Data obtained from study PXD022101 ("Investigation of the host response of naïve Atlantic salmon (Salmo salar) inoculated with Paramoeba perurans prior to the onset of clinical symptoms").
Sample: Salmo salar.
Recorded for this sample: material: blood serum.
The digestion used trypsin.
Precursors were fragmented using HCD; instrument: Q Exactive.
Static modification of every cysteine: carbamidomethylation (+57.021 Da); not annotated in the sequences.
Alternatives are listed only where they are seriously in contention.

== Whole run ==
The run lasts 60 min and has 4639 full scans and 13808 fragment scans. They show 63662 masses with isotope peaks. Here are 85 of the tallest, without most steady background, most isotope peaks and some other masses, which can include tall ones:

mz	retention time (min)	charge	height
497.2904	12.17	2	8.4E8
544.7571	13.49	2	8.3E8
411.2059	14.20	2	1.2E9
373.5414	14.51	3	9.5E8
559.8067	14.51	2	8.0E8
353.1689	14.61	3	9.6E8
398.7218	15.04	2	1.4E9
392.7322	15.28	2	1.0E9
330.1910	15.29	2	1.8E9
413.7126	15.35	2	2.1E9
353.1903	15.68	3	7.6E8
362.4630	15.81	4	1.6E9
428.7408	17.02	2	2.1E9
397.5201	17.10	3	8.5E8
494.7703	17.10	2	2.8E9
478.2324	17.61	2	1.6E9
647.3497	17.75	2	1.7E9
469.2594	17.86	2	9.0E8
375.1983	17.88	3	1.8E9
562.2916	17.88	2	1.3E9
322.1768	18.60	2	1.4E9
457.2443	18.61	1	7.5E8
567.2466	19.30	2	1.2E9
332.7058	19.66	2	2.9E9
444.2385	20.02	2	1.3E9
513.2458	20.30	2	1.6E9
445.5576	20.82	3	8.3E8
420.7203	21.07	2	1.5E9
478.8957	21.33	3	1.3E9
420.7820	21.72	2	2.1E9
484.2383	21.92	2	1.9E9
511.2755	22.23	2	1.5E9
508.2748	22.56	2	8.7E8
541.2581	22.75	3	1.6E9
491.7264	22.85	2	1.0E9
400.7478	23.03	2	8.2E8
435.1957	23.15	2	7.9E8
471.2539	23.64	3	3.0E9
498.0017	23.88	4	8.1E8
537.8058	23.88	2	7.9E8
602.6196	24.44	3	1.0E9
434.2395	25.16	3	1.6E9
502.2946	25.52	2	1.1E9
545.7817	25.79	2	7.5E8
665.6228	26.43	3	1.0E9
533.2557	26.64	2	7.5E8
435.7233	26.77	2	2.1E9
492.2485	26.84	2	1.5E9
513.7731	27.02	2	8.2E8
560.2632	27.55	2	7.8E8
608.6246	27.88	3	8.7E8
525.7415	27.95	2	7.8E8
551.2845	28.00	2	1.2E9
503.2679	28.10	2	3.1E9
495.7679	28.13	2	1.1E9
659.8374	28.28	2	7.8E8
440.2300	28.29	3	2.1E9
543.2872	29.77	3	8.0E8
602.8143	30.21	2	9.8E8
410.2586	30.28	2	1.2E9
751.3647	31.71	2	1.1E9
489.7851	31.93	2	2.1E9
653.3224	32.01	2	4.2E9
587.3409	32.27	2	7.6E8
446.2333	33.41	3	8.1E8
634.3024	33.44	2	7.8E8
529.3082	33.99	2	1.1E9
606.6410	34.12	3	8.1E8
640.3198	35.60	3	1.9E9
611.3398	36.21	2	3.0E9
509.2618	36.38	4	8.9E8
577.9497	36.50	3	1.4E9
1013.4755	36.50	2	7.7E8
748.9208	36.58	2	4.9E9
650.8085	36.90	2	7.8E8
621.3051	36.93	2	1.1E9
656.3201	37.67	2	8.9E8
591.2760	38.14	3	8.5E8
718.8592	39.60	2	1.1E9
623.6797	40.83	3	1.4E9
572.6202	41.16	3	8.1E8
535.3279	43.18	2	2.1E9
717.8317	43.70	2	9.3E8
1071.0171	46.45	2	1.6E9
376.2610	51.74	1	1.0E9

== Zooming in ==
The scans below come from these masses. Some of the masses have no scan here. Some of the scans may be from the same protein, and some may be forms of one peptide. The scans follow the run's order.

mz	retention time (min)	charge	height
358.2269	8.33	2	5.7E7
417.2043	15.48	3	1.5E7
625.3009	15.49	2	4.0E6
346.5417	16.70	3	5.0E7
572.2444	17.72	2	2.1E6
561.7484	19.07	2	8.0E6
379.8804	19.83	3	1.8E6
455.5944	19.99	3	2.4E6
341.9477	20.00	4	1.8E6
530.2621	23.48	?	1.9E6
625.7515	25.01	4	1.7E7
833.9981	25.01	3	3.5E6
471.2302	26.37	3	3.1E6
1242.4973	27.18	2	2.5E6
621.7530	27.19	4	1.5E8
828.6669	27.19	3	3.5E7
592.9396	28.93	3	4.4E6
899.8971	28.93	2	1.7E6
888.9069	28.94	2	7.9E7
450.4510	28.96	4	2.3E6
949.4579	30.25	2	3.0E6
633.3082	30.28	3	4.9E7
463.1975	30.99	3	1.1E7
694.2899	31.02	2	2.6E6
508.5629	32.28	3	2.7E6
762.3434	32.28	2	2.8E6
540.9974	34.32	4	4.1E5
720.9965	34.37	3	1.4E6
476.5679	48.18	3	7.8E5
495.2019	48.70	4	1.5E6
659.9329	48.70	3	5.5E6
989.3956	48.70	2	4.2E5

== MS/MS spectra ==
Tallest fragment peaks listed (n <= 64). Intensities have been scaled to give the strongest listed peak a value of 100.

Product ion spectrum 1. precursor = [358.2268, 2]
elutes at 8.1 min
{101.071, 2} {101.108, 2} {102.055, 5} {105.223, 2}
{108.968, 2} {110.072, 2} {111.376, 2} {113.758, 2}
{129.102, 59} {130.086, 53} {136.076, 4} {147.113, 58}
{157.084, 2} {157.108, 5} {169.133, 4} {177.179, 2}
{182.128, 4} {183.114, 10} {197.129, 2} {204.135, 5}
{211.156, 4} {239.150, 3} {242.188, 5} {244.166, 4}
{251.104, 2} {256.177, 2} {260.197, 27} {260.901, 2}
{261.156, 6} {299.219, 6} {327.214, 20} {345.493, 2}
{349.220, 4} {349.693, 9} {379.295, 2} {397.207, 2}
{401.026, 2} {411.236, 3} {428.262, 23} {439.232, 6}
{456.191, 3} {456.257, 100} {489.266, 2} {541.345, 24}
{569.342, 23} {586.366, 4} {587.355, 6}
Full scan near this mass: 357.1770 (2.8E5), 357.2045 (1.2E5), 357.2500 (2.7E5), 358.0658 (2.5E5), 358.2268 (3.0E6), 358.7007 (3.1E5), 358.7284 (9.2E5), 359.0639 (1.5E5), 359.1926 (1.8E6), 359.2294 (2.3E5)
Candidate: KAGAQLK [75%]; or other [25%]
Annotation:
- immonium Q, 101.071
- a1, 101.108
- y1-H2O, 129.102
- y1-NH3, 130.086
- y1, 147.113
- b2-H2O, 182.128
- b2-NH3, 183.114
- b3-H2O, 239.150
- y2-H2O, 242.188
- y2, 260.197
- p-H2O 2+, 349.220
- a5, 428.262
- b5-NH3, 439.232
- b5, 456.257
- a6, 541.345
- b6, 569.342
- y6, 587.355

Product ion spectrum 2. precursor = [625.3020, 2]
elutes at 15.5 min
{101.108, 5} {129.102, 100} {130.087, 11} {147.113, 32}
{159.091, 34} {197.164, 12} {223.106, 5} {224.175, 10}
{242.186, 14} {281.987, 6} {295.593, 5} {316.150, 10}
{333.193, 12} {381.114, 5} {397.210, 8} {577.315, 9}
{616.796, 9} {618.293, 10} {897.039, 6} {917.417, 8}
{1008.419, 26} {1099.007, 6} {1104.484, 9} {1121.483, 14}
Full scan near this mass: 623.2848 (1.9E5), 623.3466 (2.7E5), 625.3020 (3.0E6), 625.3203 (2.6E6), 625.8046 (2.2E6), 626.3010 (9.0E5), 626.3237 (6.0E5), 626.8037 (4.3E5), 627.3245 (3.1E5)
Candidate: KLTCENGNWK [99%]
Annotation:
- a1, 101.108
- y1-H2O, 129.102
- y1-NH3, 130.087
- y1, 147.113
- immonium W, 159.091
- b2-H2O, 224.175
- b2, 242.186
- y2, 333.193
- p-NH3 2+, 616.796
- y5, 618.293
- b8, 917.417
- y8, 1008.419
- y9-NH3, 1104.484

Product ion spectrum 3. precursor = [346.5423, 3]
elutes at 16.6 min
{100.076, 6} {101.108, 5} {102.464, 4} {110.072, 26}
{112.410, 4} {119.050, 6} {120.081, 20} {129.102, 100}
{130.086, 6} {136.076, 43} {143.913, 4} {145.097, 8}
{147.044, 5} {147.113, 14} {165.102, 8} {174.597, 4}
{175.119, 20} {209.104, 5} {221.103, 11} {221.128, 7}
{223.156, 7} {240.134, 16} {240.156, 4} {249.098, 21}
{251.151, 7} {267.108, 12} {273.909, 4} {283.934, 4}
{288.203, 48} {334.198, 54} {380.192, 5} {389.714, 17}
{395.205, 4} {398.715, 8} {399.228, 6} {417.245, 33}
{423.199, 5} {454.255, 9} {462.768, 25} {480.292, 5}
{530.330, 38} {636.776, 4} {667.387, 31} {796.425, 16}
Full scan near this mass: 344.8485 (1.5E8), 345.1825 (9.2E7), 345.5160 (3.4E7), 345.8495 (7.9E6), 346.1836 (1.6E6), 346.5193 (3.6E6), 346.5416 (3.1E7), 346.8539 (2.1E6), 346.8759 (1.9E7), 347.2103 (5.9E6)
Candidate: SGIHLLEIR [75%]; or KIEEHILR [15%]
Annotation (first sequence):
- immonium H, 110.072
- y1, 175.119
- b3-H2O, 240.134
- y2, 288.203
- b4, 395.205
- y3, 417.245
- y4, 530.330

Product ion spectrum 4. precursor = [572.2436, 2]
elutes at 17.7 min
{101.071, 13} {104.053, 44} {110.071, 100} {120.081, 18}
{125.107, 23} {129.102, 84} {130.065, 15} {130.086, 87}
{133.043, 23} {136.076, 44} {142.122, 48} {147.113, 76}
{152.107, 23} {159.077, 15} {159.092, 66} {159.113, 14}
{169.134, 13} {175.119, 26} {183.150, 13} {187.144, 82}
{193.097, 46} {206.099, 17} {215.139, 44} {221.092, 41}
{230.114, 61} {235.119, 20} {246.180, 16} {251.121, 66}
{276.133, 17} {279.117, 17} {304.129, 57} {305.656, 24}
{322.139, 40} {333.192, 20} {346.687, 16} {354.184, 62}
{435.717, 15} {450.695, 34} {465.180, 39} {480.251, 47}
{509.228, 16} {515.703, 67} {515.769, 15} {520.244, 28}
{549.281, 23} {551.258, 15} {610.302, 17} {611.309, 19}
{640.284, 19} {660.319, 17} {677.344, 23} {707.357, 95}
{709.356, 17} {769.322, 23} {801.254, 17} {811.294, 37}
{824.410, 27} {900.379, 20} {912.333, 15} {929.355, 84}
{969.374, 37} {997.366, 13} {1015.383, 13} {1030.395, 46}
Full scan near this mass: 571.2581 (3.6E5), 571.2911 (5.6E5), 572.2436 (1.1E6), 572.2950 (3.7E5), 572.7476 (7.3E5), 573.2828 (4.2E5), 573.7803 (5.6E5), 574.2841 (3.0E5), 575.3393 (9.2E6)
Relative to scan 2, this peptide measures about 106.12 Da lighter. The peaks in common include that scan's y1 and y2. Shifted by that mass: scan 2's b8 to 811.294 (b7 here).
Candidate: LTCENGNWK, carrying a sodium ion in place of a proton (+21.982 Da) at an undetermined site [90%]
Annotation:
- y1-H2O, 129.102
- y1-NH3, 130.086
- immonium C(cam), 133.043
- y1, 147.113
- immonium W, 159.092
- a2, 187.144
- b2, 215.139
- y2, 333.192
- y7 2+, 465.180
- y8 2+, 515.703
- y6, 769.322
- b7, 811.294
- y7-NH3, 912.333
- y7, 929.355
- b8, 997.366
- y8, 1030.395

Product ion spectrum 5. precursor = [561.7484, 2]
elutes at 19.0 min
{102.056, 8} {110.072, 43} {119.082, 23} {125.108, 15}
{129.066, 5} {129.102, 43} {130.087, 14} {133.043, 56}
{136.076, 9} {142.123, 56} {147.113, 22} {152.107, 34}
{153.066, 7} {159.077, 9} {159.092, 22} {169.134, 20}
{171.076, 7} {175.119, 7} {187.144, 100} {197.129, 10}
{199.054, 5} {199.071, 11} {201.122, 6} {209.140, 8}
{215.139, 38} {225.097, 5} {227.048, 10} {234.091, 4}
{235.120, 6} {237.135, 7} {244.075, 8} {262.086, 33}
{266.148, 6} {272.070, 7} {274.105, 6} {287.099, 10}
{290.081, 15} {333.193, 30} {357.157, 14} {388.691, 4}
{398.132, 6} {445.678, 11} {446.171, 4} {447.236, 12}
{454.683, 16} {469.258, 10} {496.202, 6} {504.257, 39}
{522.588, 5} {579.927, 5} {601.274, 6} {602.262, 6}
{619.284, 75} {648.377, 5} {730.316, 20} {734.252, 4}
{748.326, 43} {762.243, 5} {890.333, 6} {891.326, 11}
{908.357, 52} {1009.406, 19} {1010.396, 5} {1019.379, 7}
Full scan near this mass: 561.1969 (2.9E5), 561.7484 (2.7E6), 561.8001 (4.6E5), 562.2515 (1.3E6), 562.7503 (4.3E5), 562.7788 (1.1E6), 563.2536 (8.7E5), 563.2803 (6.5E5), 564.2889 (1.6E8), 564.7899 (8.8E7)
Against scan 4, the neutral mass is about 20.99 Da lighter. Recurring here: that scan's b2, y1 and y2. Shifted by that mass, divided by the ion's charge: that scan's y6 to 748.326, y7 to 908.357, y7 2+ to 454.683, y8 to 1009.406.
Candidate: LTCEN(+0.98)GNWK [99%]
Annotation:
- immonium E, 102.056
- y1-H2O, 129.102
- y1-NH3, 130.087
- immonium C(cam), 133.043
- y1, 147.113
- immonium W, 159.092
- a2, 187.144
- b2-H2O, 197.129
- b2, 215.139
- TC-CO internal, 234.091
- TC-H2O internal, 244.075
- TC internal, 262.086
- CE-H2O internal, 272.070
- N(+0.98)GN internal, 287.099
- CE internal, 290.081
- y2, 333.193
- b3-H2O, 357.157
- y7-H2O 2+, 445.678
- y7-NH3 2+, 446.171
- y3, 447.236
- y7 2+, 454.683
- y8-H2O 2+, 496.202
- y4, 504.257
- y5-NH3, 602.262
- y5, 619.284
- y6-H2O, 730.316
- y6, 748.326
- y7-NH3, 891.326
- y7, 908.357
- y8, 1009.406

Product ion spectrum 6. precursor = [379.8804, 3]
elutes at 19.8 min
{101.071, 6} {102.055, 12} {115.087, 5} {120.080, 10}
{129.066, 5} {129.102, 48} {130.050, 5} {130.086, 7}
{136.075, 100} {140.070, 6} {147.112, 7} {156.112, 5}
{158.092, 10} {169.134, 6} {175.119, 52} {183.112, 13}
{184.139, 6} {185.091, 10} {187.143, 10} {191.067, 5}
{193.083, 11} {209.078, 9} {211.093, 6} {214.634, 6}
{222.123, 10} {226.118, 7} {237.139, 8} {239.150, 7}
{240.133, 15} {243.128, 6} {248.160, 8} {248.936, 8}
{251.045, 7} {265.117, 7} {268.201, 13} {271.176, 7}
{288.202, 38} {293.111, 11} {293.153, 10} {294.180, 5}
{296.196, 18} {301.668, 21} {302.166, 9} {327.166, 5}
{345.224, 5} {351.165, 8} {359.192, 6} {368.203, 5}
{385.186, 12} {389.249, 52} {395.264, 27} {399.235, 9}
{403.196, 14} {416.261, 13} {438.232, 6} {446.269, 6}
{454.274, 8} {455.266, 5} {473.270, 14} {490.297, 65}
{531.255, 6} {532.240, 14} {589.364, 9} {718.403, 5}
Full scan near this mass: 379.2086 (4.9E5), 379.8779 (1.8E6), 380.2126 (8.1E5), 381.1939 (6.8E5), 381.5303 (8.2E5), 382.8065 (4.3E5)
Candidate: QKYEVTTLR [99%]
Annotation:
- a1, 101.071
- immonium E, 102.055
- b2-H2O 2+, 120.080
- immonium Y, 136.075
- y1-NH3, 158.092
- y1, 175.119
- y4-NH3 2+, 237.139
- b2-H2O, 239.150
- b2-NH3, 240.133
- YE-CO internal, 265.117
- y2-NH3, 271.176
- y2, 288.202
- YE internal, 293.111
- y3, 389.249
- b3-NH3, 403.196
- y4-NH3, 473.270
- y4, 490.297
- b4-H2O, 531.255
- b4-NH3, 532.240
- y5, 589.364
- y6, 718.403

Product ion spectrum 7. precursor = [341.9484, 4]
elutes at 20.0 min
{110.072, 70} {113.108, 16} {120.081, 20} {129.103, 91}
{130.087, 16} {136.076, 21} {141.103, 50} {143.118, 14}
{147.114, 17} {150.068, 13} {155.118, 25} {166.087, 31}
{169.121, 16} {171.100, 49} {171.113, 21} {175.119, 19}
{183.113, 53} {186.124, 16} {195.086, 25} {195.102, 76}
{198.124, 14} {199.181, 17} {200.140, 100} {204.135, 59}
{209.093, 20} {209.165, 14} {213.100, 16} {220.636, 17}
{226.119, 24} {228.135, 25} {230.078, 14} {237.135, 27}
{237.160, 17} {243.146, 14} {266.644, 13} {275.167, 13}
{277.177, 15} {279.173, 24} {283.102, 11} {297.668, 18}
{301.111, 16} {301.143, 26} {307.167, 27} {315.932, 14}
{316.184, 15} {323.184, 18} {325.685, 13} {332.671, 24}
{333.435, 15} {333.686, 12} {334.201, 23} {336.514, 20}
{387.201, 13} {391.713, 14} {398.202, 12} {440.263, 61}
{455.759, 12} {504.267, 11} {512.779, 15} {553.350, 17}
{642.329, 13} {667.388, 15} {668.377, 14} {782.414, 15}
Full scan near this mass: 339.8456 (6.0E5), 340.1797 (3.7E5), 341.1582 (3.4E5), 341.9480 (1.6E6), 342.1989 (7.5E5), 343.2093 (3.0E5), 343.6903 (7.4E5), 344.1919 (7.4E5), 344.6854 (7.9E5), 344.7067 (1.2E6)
Candidate: NLLNKDNIVHGK [90%]
Annotation:
- immonium H, 110.072
- y1-H2O, 129.103
- y1-NH3, 130.087
- y1, 147.114
- y3 2+, 171.100
- y2-H2O, 186.124
- a2, 200.140
- y2, 204.135
- y4 2+, 220.636
- b2, 228.135
- y5 2+, 277.177
- y3-H2O, 323.184
- y6-NH3 2+, 325.685
- y6 2+, 334.201
- y7 2+, 391.713
- b7-NH3 2+, 398.202
- y4, 440.263
- y8 2+, 455.759
- y9-NH3 2+, 504.267
- y9 2+, 512.779
- y5, 553.350
- y6, 667.388
- y7, 782.414

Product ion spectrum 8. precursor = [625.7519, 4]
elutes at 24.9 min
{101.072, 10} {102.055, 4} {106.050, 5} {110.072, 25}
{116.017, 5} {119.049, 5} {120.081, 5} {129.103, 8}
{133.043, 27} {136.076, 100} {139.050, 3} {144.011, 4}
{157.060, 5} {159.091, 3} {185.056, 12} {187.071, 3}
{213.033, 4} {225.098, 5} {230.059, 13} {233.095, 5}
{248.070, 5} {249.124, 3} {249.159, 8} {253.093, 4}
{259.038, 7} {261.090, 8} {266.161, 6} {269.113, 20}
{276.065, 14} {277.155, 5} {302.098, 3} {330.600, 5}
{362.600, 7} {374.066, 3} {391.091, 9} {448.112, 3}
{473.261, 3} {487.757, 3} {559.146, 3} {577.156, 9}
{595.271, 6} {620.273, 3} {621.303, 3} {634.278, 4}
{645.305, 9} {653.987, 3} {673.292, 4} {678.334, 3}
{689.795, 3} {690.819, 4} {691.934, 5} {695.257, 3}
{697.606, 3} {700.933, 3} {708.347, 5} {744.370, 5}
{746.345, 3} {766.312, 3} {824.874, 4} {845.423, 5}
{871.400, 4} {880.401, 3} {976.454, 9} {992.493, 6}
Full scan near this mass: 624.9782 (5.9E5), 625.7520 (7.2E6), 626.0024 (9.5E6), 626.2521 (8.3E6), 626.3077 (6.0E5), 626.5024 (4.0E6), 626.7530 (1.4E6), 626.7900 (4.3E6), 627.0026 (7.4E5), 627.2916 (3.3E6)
Candidate: CDDGEM(+15.99)QYEDHKPICSHLYS [99%]
Annotation:
- immonium Q, 101.072
- immonium E, 102.055
- y1, 106.050
- immonium H, 110.072
- a1, 133.043
- immonium Y, 136.076
- GE internal, 187.071
- SH internal, 225.098
- a2, 248.070
- LY-CO internal, 249.159
- DH internal, 253.093
- HK internal, 266.161
- y2, 269.113
- b2, 276.065
- LY internal, 277.155
- DGE internal, 302.098
- b3, 391.091
- b4, 448.112
- b5-H2O, 559.146
- b5, 577.156
- y10 2+, 621.303
- PICSHL internal, 708.347
- y6, 766.312
- y13 2+, 824.874
- y14-NH3 2+, 880.401
- y8, 976.454

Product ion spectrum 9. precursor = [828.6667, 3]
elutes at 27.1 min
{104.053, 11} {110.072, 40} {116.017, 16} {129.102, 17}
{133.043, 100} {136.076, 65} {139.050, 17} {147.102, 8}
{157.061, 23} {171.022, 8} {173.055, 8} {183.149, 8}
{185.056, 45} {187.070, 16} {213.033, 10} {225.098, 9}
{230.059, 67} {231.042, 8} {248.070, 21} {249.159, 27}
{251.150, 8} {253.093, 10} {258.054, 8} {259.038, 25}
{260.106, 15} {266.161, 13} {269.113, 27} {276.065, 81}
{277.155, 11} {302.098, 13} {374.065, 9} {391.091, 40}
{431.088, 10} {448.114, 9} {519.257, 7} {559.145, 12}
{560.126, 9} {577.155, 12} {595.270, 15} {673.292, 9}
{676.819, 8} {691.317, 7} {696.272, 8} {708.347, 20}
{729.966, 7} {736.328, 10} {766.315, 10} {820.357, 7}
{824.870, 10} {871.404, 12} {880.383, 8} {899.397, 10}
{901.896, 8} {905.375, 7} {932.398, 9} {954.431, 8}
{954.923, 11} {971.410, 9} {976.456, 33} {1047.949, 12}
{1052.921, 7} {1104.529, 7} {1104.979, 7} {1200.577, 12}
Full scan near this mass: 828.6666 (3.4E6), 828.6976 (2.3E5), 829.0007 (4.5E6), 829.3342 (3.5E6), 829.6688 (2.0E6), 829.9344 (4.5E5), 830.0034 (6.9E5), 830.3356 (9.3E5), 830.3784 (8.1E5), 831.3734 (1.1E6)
Compared with scan 8, this peptide measures about 16.00 Da lighter. Recurring here: scan 8's b2, b3, b4, b5, y2, y6, y8 and y13 2+.
Candidate: CDDGEMQYEDHKPICSHLYS [99%]
Annotation:
- immonium M, 104.053
- immonium H, 110.072
- a1, 133.043
- immonium Y, 136.076
- DG internal, 173.055
- GE internal, 187.070
- SH internal, 225.098
- a2, 248.070
- LY-CO internal, 249.159
- HL internal, 251.150
- DH internal, 253.093
- b2-H2O, 258.054
- MQ internal, 260.106
- HK internal, 266.161
- y2, 269.113
- b2, 276.065
- LY internal, 277.155
- DGE internal, 302.098
- b3, 391.091
- b4, 448.114
- y4, 519.257
- b5-H2O, 559.145
- b5, 577.155
- PICSH internal, 595.270
- PICSHL internal, 708.347
- y6, 766.315
- y13 2+, 824.870
- y14-NH3 2+, 880.383
- y15 2+, 954.431
- y8, 976.456
- y9, 1104.529
- y18 2+, 1104.979

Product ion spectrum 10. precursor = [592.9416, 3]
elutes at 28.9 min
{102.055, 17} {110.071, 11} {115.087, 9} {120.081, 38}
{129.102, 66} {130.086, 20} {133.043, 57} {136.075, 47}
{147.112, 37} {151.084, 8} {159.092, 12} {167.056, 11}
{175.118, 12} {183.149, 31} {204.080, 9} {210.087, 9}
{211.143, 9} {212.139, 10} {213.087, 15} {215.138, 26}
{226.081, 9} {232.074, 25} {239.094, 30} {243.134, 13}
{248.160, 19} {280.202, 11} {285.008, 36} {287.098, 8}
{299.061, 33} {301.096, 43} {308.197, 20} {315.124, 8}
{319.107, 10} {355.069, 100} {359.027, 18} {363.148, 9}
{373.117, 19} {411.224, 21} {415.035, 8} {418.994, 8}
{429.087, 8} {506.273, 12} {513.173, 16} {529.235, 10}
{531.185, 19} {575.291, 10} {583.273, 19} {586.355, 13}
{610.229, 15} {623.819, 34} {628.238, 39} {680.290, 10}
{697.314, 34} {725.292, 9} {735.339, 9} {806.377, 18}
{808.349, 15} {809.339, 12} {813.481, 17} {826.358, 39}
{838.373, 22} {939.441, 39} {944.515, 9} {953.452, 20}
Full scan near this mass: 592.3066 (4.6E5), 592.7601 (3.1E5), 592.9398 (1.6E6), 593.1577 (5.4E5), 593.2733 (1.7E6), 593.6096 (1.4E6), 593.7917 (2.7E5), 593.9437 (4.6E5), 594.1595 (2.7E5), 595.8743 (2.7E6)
Candidate: ASCPDPPIIENGDYTK [99%]
Annotation:
- immonium E, 102.055
- y1-H2O, 129.102
- y1-NH3, 130.086
- immonium C(cam), 133.043
- immonium Y, 136.075
- y1, 147.112
- y2, 248.160
- NGD internal, 287.098
- b3-H2O, 301.096
- PPI internal, 308.197
- b3, 319.107
- CPD internal, 373.117
- y3, 411.224
- b5-H2O, 513.173
- b5, 531.185
- y10 2+, 575.291
- y5, 583.273
- b6-H2O, 610.229
- y11 2+, 623.819
- b6, 628.238
- y6-NH3, 680.290
- y6, 697.314
- b7, 725.292
- y7-H2O, 808.349
- y7, 826.358
- b8, 838.373
- y8, 939.441

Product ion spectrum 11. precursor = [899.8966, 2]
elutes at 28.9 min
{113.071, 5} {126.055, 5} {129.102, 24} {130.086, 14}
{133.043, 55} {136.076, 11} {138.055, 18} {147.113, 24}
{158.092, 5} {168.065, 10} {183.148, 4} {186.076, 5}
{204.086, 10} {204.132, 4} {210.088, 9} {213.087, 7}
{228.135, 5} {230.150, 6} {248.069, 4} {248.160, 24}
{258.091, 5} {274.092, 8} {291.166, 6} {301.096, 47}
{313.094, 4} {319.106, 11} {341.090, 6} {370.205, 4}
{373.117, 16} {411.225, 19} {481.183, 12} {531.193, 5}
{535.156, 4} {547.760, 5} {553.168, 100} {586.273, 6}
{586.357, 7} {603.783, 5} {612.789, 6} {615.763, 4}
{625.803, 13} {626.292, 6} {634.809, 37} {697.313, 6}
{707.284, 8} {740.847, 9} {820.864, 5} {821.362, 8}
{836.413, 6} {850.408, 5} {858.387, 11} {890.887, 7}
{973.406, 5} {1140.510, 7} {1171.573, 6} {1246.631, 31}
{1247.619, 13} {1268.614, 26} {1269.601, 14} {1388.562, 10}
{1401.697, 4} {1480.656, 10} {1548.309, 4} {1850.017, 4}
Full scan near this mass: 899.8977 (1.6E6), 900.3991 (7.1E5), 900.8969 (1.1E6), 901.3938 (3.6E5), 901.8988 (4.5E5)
Relative to scan 10, this peptide measures about 21.98 Da heavier. Shared peaks include scan 10's b3, b5, y1, y2, y3 and y6. Shifted by that mass, divided by the ion's charge: scan 10's y11 2+ to 634.809.
Candidate: ASCPDPPIIENGDYTK plus a sodium ion in place of a proton (+21.982 Da), site not determined [90%]
Annotation:
- y1-H2O, 129.102
- y1-NH3, 130.086
- immonium C(cam), 133.043
- immonium Y, 136.076
- y1, 147.113
- y2-H2O, 230.150
- y2, 248.160
- b3-H2O, 301.096
- b3, 319.106
- CPD internal, 373.117
- y3, 411.225
- b5, 531.193
- y11-H2O 2+, 625.803
- y11-NH3 2+, 626.292
- y11 2+, 634.809
- y6, 697.313
- b7-H2O, 707.284
- y13 2+, 740.847
- y14 2+, 820.864
- y14 2+ isotope, 821.362
- p-H2O 2+, 890.887
- y11, 1268.614
- b13, 1388.562

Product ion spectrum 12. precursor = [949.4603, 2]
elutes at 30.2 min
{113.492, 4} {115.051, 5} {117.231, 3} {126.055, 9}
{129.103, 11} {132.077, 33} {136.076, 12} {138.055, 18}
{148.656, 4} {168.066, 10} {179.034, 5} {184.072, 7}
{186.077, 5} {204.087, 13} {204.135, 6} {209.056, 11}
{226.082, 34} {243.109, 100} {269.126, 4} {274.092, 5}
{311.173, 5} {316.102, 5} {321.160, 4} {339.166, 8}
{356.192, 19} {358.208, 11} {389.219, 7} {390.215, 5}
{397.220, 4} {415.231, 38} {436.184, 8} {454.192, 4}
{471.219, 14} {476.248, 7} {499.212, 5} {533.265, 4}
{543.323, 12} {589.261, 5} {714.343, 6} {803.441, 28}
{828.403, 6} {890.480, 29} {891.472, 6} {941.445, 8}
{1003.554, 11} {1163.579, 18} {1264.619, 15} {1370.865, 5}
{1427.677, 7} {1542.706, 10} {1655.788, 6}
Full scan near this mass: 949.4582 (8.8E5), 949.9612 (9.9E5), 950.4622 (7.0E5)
Candidate: NQIDYTCISPYKGPGGK [99%]
Annotation:
- GG internal, 115.051
- y1-H2O, 129.103
- immonium Y, 136.076
- y2, 204.135
- b2-NH3, 226.082
- b2, 243.109
- GPGG internal, 269.126
- b3-NH3, 339.166
- b3, 356.192
- y4, 358.208
- PYK internal, 389.219
- y5, 415.231
- b4-NH3, 454.192
- b4, 471.219
- SPYK internal, 476.248
- y6, 543.323
- y13 2+, 714.343
- y8, 803.441
- y15 2+, 828.403
- y9, 890.480
- y10, 1003.554
- y11, 1163.579
- y12, 1264.619
- y13, 1427.677
- y14, 1542.706
- y15, 1655.788

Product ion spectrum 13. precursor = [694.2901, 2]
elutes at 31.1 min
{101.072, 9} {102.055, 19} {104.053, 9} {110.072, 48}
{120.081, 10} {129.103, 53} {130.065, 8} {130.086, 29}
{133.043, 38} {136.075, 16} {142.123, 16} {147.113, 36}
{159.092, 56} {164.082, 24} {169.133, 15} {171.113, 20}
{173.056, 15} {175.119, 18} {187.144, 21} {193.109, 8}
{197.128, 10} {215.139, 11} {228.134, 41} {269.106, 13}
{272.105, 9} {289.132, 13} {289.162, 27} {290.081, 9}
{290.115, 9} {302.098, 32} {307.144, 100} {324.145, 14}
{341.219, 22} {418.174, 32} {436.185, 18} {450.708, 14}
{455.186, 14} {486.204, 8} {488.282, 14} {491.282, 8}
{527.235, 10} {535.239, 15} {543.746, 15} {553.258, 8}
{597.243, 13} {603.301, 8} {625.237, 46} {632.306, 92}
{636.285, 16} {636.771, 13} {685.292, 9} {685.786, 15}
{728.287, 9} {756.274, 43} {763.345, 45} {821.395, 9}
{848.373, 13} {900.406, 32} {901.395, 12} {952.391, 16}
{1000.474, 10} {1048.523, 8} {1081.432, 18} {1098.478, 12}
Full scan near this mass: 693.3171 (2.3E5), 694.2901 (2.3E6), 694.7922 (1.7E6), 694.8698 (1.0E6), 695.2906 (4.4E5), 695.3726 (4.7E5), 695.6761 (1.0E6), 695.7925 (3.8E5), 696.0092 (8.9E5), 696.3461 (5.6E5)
Candidate: N(+0.98)GEWHMPVECK [99%]
Annotation:
- immonium E, 102.055
- immonium M, 104.053
- immonium H, 110.072
- y1-H2O, 129.103
- y1-NH3, 130.086
- immonium C(cam), 133.043
- y1, 147.113
- immonium W, 159.092
- PV-CO internal, 169.133
- b2, 173.056
- PV internal, 197.128
- HM internal, 269.106
- y2-H2O, 289.132
- EC internal, 290.081
- y2-NH3, 290.115
- b3, 302.098
- y2, 307.144
- WH internal, 324.145
- y3-H2O, 418.174
- y3, 436.185
- y7 2+, 450.708
- WHM internal, 455.186
- PVEC internal, 486.204
- y8-NH3 2+, 535.239
- y8 2+, 543.746
- a5, 597.243
- b5, 625.237
- y5, 632.306
- y10 2+, 636.771
- p-H2O 2+, 685.292
- p-NH3 2+, 685.786
- a6, 728.287
- b6, 756.274
- y6, 763.345
- y7, 900.406
- b8, 952.391
- b9, 1081.432

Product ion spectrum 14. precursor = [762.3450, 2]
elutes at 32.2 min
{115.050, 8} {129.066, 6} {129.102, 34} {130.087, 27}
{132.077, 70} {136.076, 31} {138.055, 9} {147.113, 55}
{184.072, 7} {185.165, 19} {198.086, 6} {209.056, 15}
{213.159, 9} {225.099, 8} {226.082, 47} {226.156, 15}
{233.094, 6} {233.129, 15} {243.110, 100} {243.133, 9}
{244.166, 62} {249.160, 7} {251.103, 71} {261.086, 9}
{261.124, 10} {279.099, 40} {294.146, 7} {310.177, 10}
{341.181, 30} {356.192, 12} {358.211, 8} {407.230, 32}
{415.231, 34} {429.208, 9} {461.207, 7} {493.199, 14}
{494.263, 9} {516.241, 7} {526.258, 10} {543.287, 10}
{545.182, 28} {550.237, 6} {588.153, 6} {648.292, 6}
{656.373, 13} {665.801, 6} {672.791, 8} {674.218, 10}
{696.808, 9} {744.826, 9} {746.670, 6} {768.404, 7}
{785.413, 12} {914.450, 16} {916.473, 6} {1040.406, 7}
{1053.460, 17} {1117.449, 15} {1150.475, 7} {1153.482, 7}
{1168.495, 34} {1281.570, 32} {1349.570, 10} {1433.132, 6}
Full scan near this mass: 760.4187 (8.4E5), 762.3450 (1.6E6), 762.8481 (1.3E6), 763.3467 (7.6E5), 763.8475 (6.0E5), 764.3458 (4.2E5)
Against scan 12, the neutral mass is about 374.23 Da lighter. Shared peaks include scan 12's b2 and b3. Moved by the same mass: that scan's y14 to 1168.495 (y9 here), y15 to 1281.570 (y10 here).
Candidate: NQIDYTCISPYK plus a sodium ion in place of a proton (+21.982 Da), site not determined [90%]
Annotation:
- y1-H2O, 129.102
- y1-NH3, 130.087
- immonium Y, 136.076
- y1, 147.113
- b2-H2O, 225.099
- b2-NH3, 226.082
- b2, 243.110
- y2, 310.177
- b3, 356.192
- y3, 407.230
- b4, 493.199
- y4, 494.263
- y8 2+, 516.241
- y11-NH3 2+, 696.808
- b9, 1117.449
- y9-H2O, 1150.475
- y9, 1168.495
- y10, 1281.570

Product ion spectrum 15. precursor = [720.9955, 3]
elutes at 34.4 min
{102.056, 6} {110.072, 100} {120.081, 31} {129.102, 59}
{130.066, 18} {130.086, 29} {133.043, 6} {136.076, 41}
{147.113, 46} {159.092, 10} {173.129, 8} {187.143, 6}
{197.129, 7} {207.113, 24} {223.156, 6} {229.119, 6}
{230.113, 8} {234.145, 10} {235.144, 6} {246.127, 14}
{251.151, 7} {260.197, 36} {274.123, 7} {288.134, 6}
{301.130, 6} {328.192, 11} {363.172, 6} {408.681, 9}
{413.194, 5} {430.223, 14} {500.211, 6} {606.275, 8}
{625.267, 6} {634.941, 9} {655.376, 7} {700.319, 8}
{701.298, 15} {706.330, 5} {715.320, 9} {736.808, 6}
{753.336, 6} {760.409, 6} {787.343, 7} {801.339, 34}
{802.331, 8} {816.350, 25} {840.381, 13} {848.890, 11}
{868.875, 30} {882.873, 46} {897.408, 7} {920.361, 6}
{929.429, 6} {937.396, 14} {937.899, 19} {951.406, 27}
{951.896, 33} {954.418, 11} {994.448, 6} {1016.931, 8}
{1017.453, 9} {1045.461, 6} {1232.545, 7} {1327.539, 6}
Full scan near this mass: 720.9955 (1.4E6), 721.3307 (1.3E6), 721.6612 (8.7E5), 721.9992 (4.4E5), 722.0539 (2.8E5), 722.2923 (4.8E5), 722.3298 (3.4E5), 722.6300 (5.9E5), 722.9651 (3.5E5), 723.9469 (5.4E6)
Candidate: CLRPCEISTFDAEYHLK with a sodium ion in place of a proton (+21.982 Da); the site is not settled [90%]
Annotation:
- immonium E, 102.056
- immonium H, 110.072
- immonium F, 120.081
- y1-H2O, 129.102
- y1-NH3, 130.086
- a1, 133.043
- immonium Y, 136.076
- y1, 147.113
- HL-CO internal, 223.156
- a2, 246.127
- HL internal, 251.151
- y2, 260.197
- b2, 274.123
- YH internal, 301.130
- b6 2+, 408.681
- b3-NH3, 413.194
- b3, 430.223
- b11 2+, 701.298
- p-NH3 3+, 715.320
- b12 2+, 736.808
- y6, 760.409
- b13 2+, 801.339
- b6, 816.350
- b14 2+, 882.873
- y7, 897.408
- b7, 929.429
- b15 2+, 951.406
- y10, 1232.545

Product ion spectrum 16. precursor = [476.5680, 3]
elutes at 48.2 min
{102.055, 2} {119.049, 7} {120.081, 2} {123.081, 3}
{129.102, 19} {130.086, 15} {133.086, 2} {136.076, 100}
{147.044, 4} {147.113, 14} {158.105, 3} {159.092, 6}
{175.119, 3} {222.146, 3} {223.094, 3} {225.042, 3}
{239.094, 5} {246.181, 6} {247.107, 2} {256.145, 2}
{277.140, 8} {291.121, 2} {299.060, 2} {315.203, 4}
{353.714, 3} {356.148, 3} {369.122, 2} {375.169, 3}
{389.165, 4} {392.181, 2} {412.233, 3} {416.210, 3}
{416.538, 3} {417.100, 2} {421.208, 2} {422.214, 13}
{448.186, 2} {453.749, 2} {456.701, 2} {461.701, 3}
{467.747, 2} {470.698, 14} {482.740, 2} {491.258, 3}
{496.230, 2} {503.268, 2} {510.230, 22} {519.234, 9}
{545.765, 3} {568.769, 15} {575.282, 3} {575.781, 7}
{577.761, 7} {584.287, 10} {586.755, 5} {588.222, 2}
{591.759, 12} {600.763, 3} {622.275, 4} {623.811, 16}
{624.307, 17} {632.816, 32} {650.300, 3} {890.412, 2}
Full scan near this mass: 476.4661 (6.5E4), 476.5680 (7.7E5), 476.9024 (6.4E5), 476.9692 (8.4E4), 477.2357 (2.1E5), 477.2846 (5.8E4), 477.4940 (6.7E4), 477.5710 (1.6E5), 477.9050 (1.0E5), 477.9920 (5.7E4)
Candidate: YPWNIVEIEVK and a calcium ion in place of two protons (+37.947 Da), position not fixed by the fragments [90%]
Annotation:
- immonium E, 102.055
- y1-H2O, 129.102
- y1-NH3, 130.086
- immonium Y, 136.076
- y1, 147.113
- immonium W, 159.092
- y2, 246.181
- y10 3+, 422.214
- y8-NH3 2+, 482.740
- y9-H2O 2+, 575.282
- y9-NH3 2+, 575.781
- y9 2+, 584.287
- y10-H2O 2+, 623.811
- y10-NH3 2+, 624.307
- y10 2+, 632.816

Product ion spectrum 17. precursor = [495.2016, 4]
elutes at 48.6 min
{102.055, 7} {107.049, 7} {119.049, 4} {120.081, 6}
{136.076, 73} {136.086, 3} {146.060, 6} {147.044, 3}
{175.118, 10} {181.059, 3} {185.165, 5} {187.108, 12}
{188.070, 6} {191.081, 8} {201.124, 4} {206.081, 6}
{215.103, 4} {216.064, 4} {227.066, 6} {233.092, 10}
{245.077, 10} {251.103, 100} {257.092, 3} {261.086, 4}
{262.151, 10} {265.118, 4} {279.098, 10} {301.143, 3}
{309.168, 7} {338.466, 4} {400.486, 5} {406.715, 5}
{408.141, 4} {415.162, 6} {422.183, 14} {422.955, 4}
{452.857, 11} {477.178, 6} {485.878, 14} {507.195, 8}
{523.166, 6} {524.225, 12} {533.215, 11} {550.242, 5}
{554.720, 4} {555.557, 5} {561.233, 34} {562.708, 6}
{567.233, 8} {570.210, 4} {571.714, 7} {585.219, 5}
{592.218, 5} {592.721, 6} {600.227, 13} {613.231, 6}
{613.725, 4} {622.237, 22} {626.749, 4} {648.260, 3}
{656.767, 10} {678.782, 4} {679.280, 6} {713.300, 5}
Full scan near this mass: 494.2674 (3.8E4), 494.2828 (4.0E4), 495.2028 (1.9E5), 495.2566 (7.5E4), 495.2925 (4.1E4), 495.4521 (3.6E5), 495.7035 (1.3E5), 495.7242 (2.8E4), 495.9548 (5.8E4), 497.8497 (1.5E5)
Candidate: DYEDVITEVYYQCSR with a calcium ion in place of two protons (+37.947 Da) (unlocalised) [90%]
Annotation:
- immonium E, 102.055
- immonium Y, 136.076
- y1, 175.118
- DV-CO internal, 187.108
- DV internal, 215.103
- ED-H2O internal, 227.066
- ED internal, 245.077
- a2, 251.103
- b2-H2O, 261.086
- y2, 262.151
- b2, 279.098
- b3, 408.141
- y3, 422.183
- b4, 523.166
- y4-NH3, 533.215
- y4, 550.242
- y8-H2O 2+, 562.708
- y8 2+, 571.714
- y9-H2O 2+, 613.231
- y9-NH3 2+, 613.725
- b5, 622.237
- y10 2+, 678.782
- y10 2+ isotope, 679.280
- y5, 713.300

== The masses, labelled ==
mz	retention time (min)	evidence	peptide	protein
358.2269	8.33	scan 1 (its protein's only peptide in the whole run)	KAGAQLK (uncertain)	fam217ba, if the peptide is right (rests on one peptide)
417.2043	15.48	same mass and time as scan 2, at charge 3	KLTCENGNWK	Complement factor H (A0ABM3CBC1)
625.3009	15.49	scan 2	KLTCENGNWK	Complement factor H (A0ABM3CBC1)
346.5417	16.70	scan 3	SGIHLLEIR (uncertain)	-
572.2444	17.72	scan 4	LTCENGNWK with a sodium ion in place of a proton (+21.982 Da); the site is not settled	Complement factor H (A0ABM3CBC1)
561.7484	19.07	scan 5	LTCEN(+0.98)GNWK	Complement factor H (A0ABM3CBC1)
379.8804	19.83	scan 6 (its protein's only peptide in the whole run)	QKYEVTTLR	Fast myotomal muscle troponin-T isoform X1 (B5DGZ6) (rests on one peptide)
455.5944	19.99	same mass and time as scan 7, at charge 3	NLLNKDNIVHGK	Complement factor H (A0ABM3CBC1)
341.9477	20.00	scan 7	NLLNKDNIVHGK	Complement factor H (A0ABM3CBC1)
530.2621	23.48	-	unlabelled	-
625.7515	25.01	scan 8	CDDGEM(+15.99)QYEDHKPICSHLYS	Complement factor H (A0ABM3CBC1)
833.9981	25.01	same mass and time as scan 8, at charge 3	CDDGEM(+15.99)QYEDHKPICSHLYS	Complement factor H (A0ABM3CBC1)
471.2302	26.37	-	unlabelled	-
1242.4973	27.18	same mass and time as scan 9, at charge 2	CDDGEMQYEDHKPICSHLYS	Complement factor H (A0ABM3CBC1)
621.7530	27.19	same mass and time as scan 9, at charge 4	CDDGEMQYEDHKPICSHLYS	Complement factor H (A0ABM3CBC1)
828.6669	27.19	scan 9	CDDGEMQYEDHKPICSHLYS	Complement factor H (A0ABM3CBC1)
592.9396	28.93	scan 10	ASCPDPPIIENGDYTK	Complement factor H (A0ABM3CBC1)
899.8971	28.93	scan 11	ASCPDPPIIENGDYTK, carrying a sodium ion in place of a proton (+21.982 Da) at an undetermined site	Complement factor H (A0ABM3CBC1)
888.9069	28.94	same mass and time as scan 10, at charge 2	ASCPDPPIIENGDYTK	Complement factor H (A0ABM3CBC1)
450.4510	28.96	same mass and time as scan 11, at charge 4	ASCPDPPIIENGDYTK + a sodium ion in place of a proton (+21.982 Da) (site open)	Complement factor H (A0ABM3CBC1)
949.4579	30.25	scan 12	NQIDYTCISPYKGPGGK	Complement factor H (A0ABM3CBC1)
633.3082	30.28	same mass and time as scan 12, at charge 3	NQIDYTCISPYKGPGGK	Complement factor H (A0ABM3CBC1)
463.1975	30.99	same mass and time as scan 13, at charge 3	N(+0.98)GEWHMPVECK	Complement factor H (A0ABM3CBC1)
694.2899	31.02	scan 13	N(+0.98)GEWHMPVECK	Complement factor H (A0ABM3CBC1)
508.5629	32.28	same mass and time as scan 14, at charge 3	NQIDYTCISPYK plus a sodium ion in place of a proton (+21.982 Da), site not determined	Complement factor H (A0ABM3CBC1)
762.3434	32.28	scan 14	NQIDYTCISPYK + a sodium ion in place of a proton (+21.982 Da) (site open)	Complement factor H (A0ABM3CBC1)
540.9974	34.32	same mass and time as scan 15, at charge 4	CLRPCEISTFDAEYHLK with a sodium ion in place of a proton (+21.982 Da); the site is not settled	Complement factor H (A0ABM3CBC1)
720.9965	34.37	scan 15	CLRPCEISTFDAEYHLK, carrying a sodium ion in place of a proton (+21.982 Da) at an undetermined site	Complement factor H (A0ABM3CBC1)
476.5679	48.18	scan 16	YPWNIVEIEVK with a calcium ion in place of two protons (+37.947 Da); the site is not settled	Complement factor H (A0ABM3CBC1)
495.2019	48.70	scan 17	DYEDVITEVYYQCSR with a calcium ion in place of two protons (+37.947 Da) (unlocalised)	Complement factor H (A0ABM3CBC1)
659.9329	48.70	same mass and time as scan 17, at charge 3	DYEDVITEVYYQCSR + a calcium ion in place of two protons (+37.947 Da) (site open)	Complement factor H (A0ABM3CBC1)
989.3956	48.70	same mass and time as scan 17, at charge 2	DYEDVITEVYYQCSR plus a calcium ion in place of two protons (+37.947 Da), site not determined	Complement factor H (A0ABM3CBC1)

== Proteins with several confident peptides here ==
- Scans 2, 4, 5, 7, 8, 9, 10, 11, 12, 13, 14, 15, 16 and 17: 11 peptides of Complement factor H (LOC106595673, A0ABM3CBC1). These scans cover residues 620-629, 663-679, 684-710, 714-728, 751-779 and 795-825 of its 825 residues.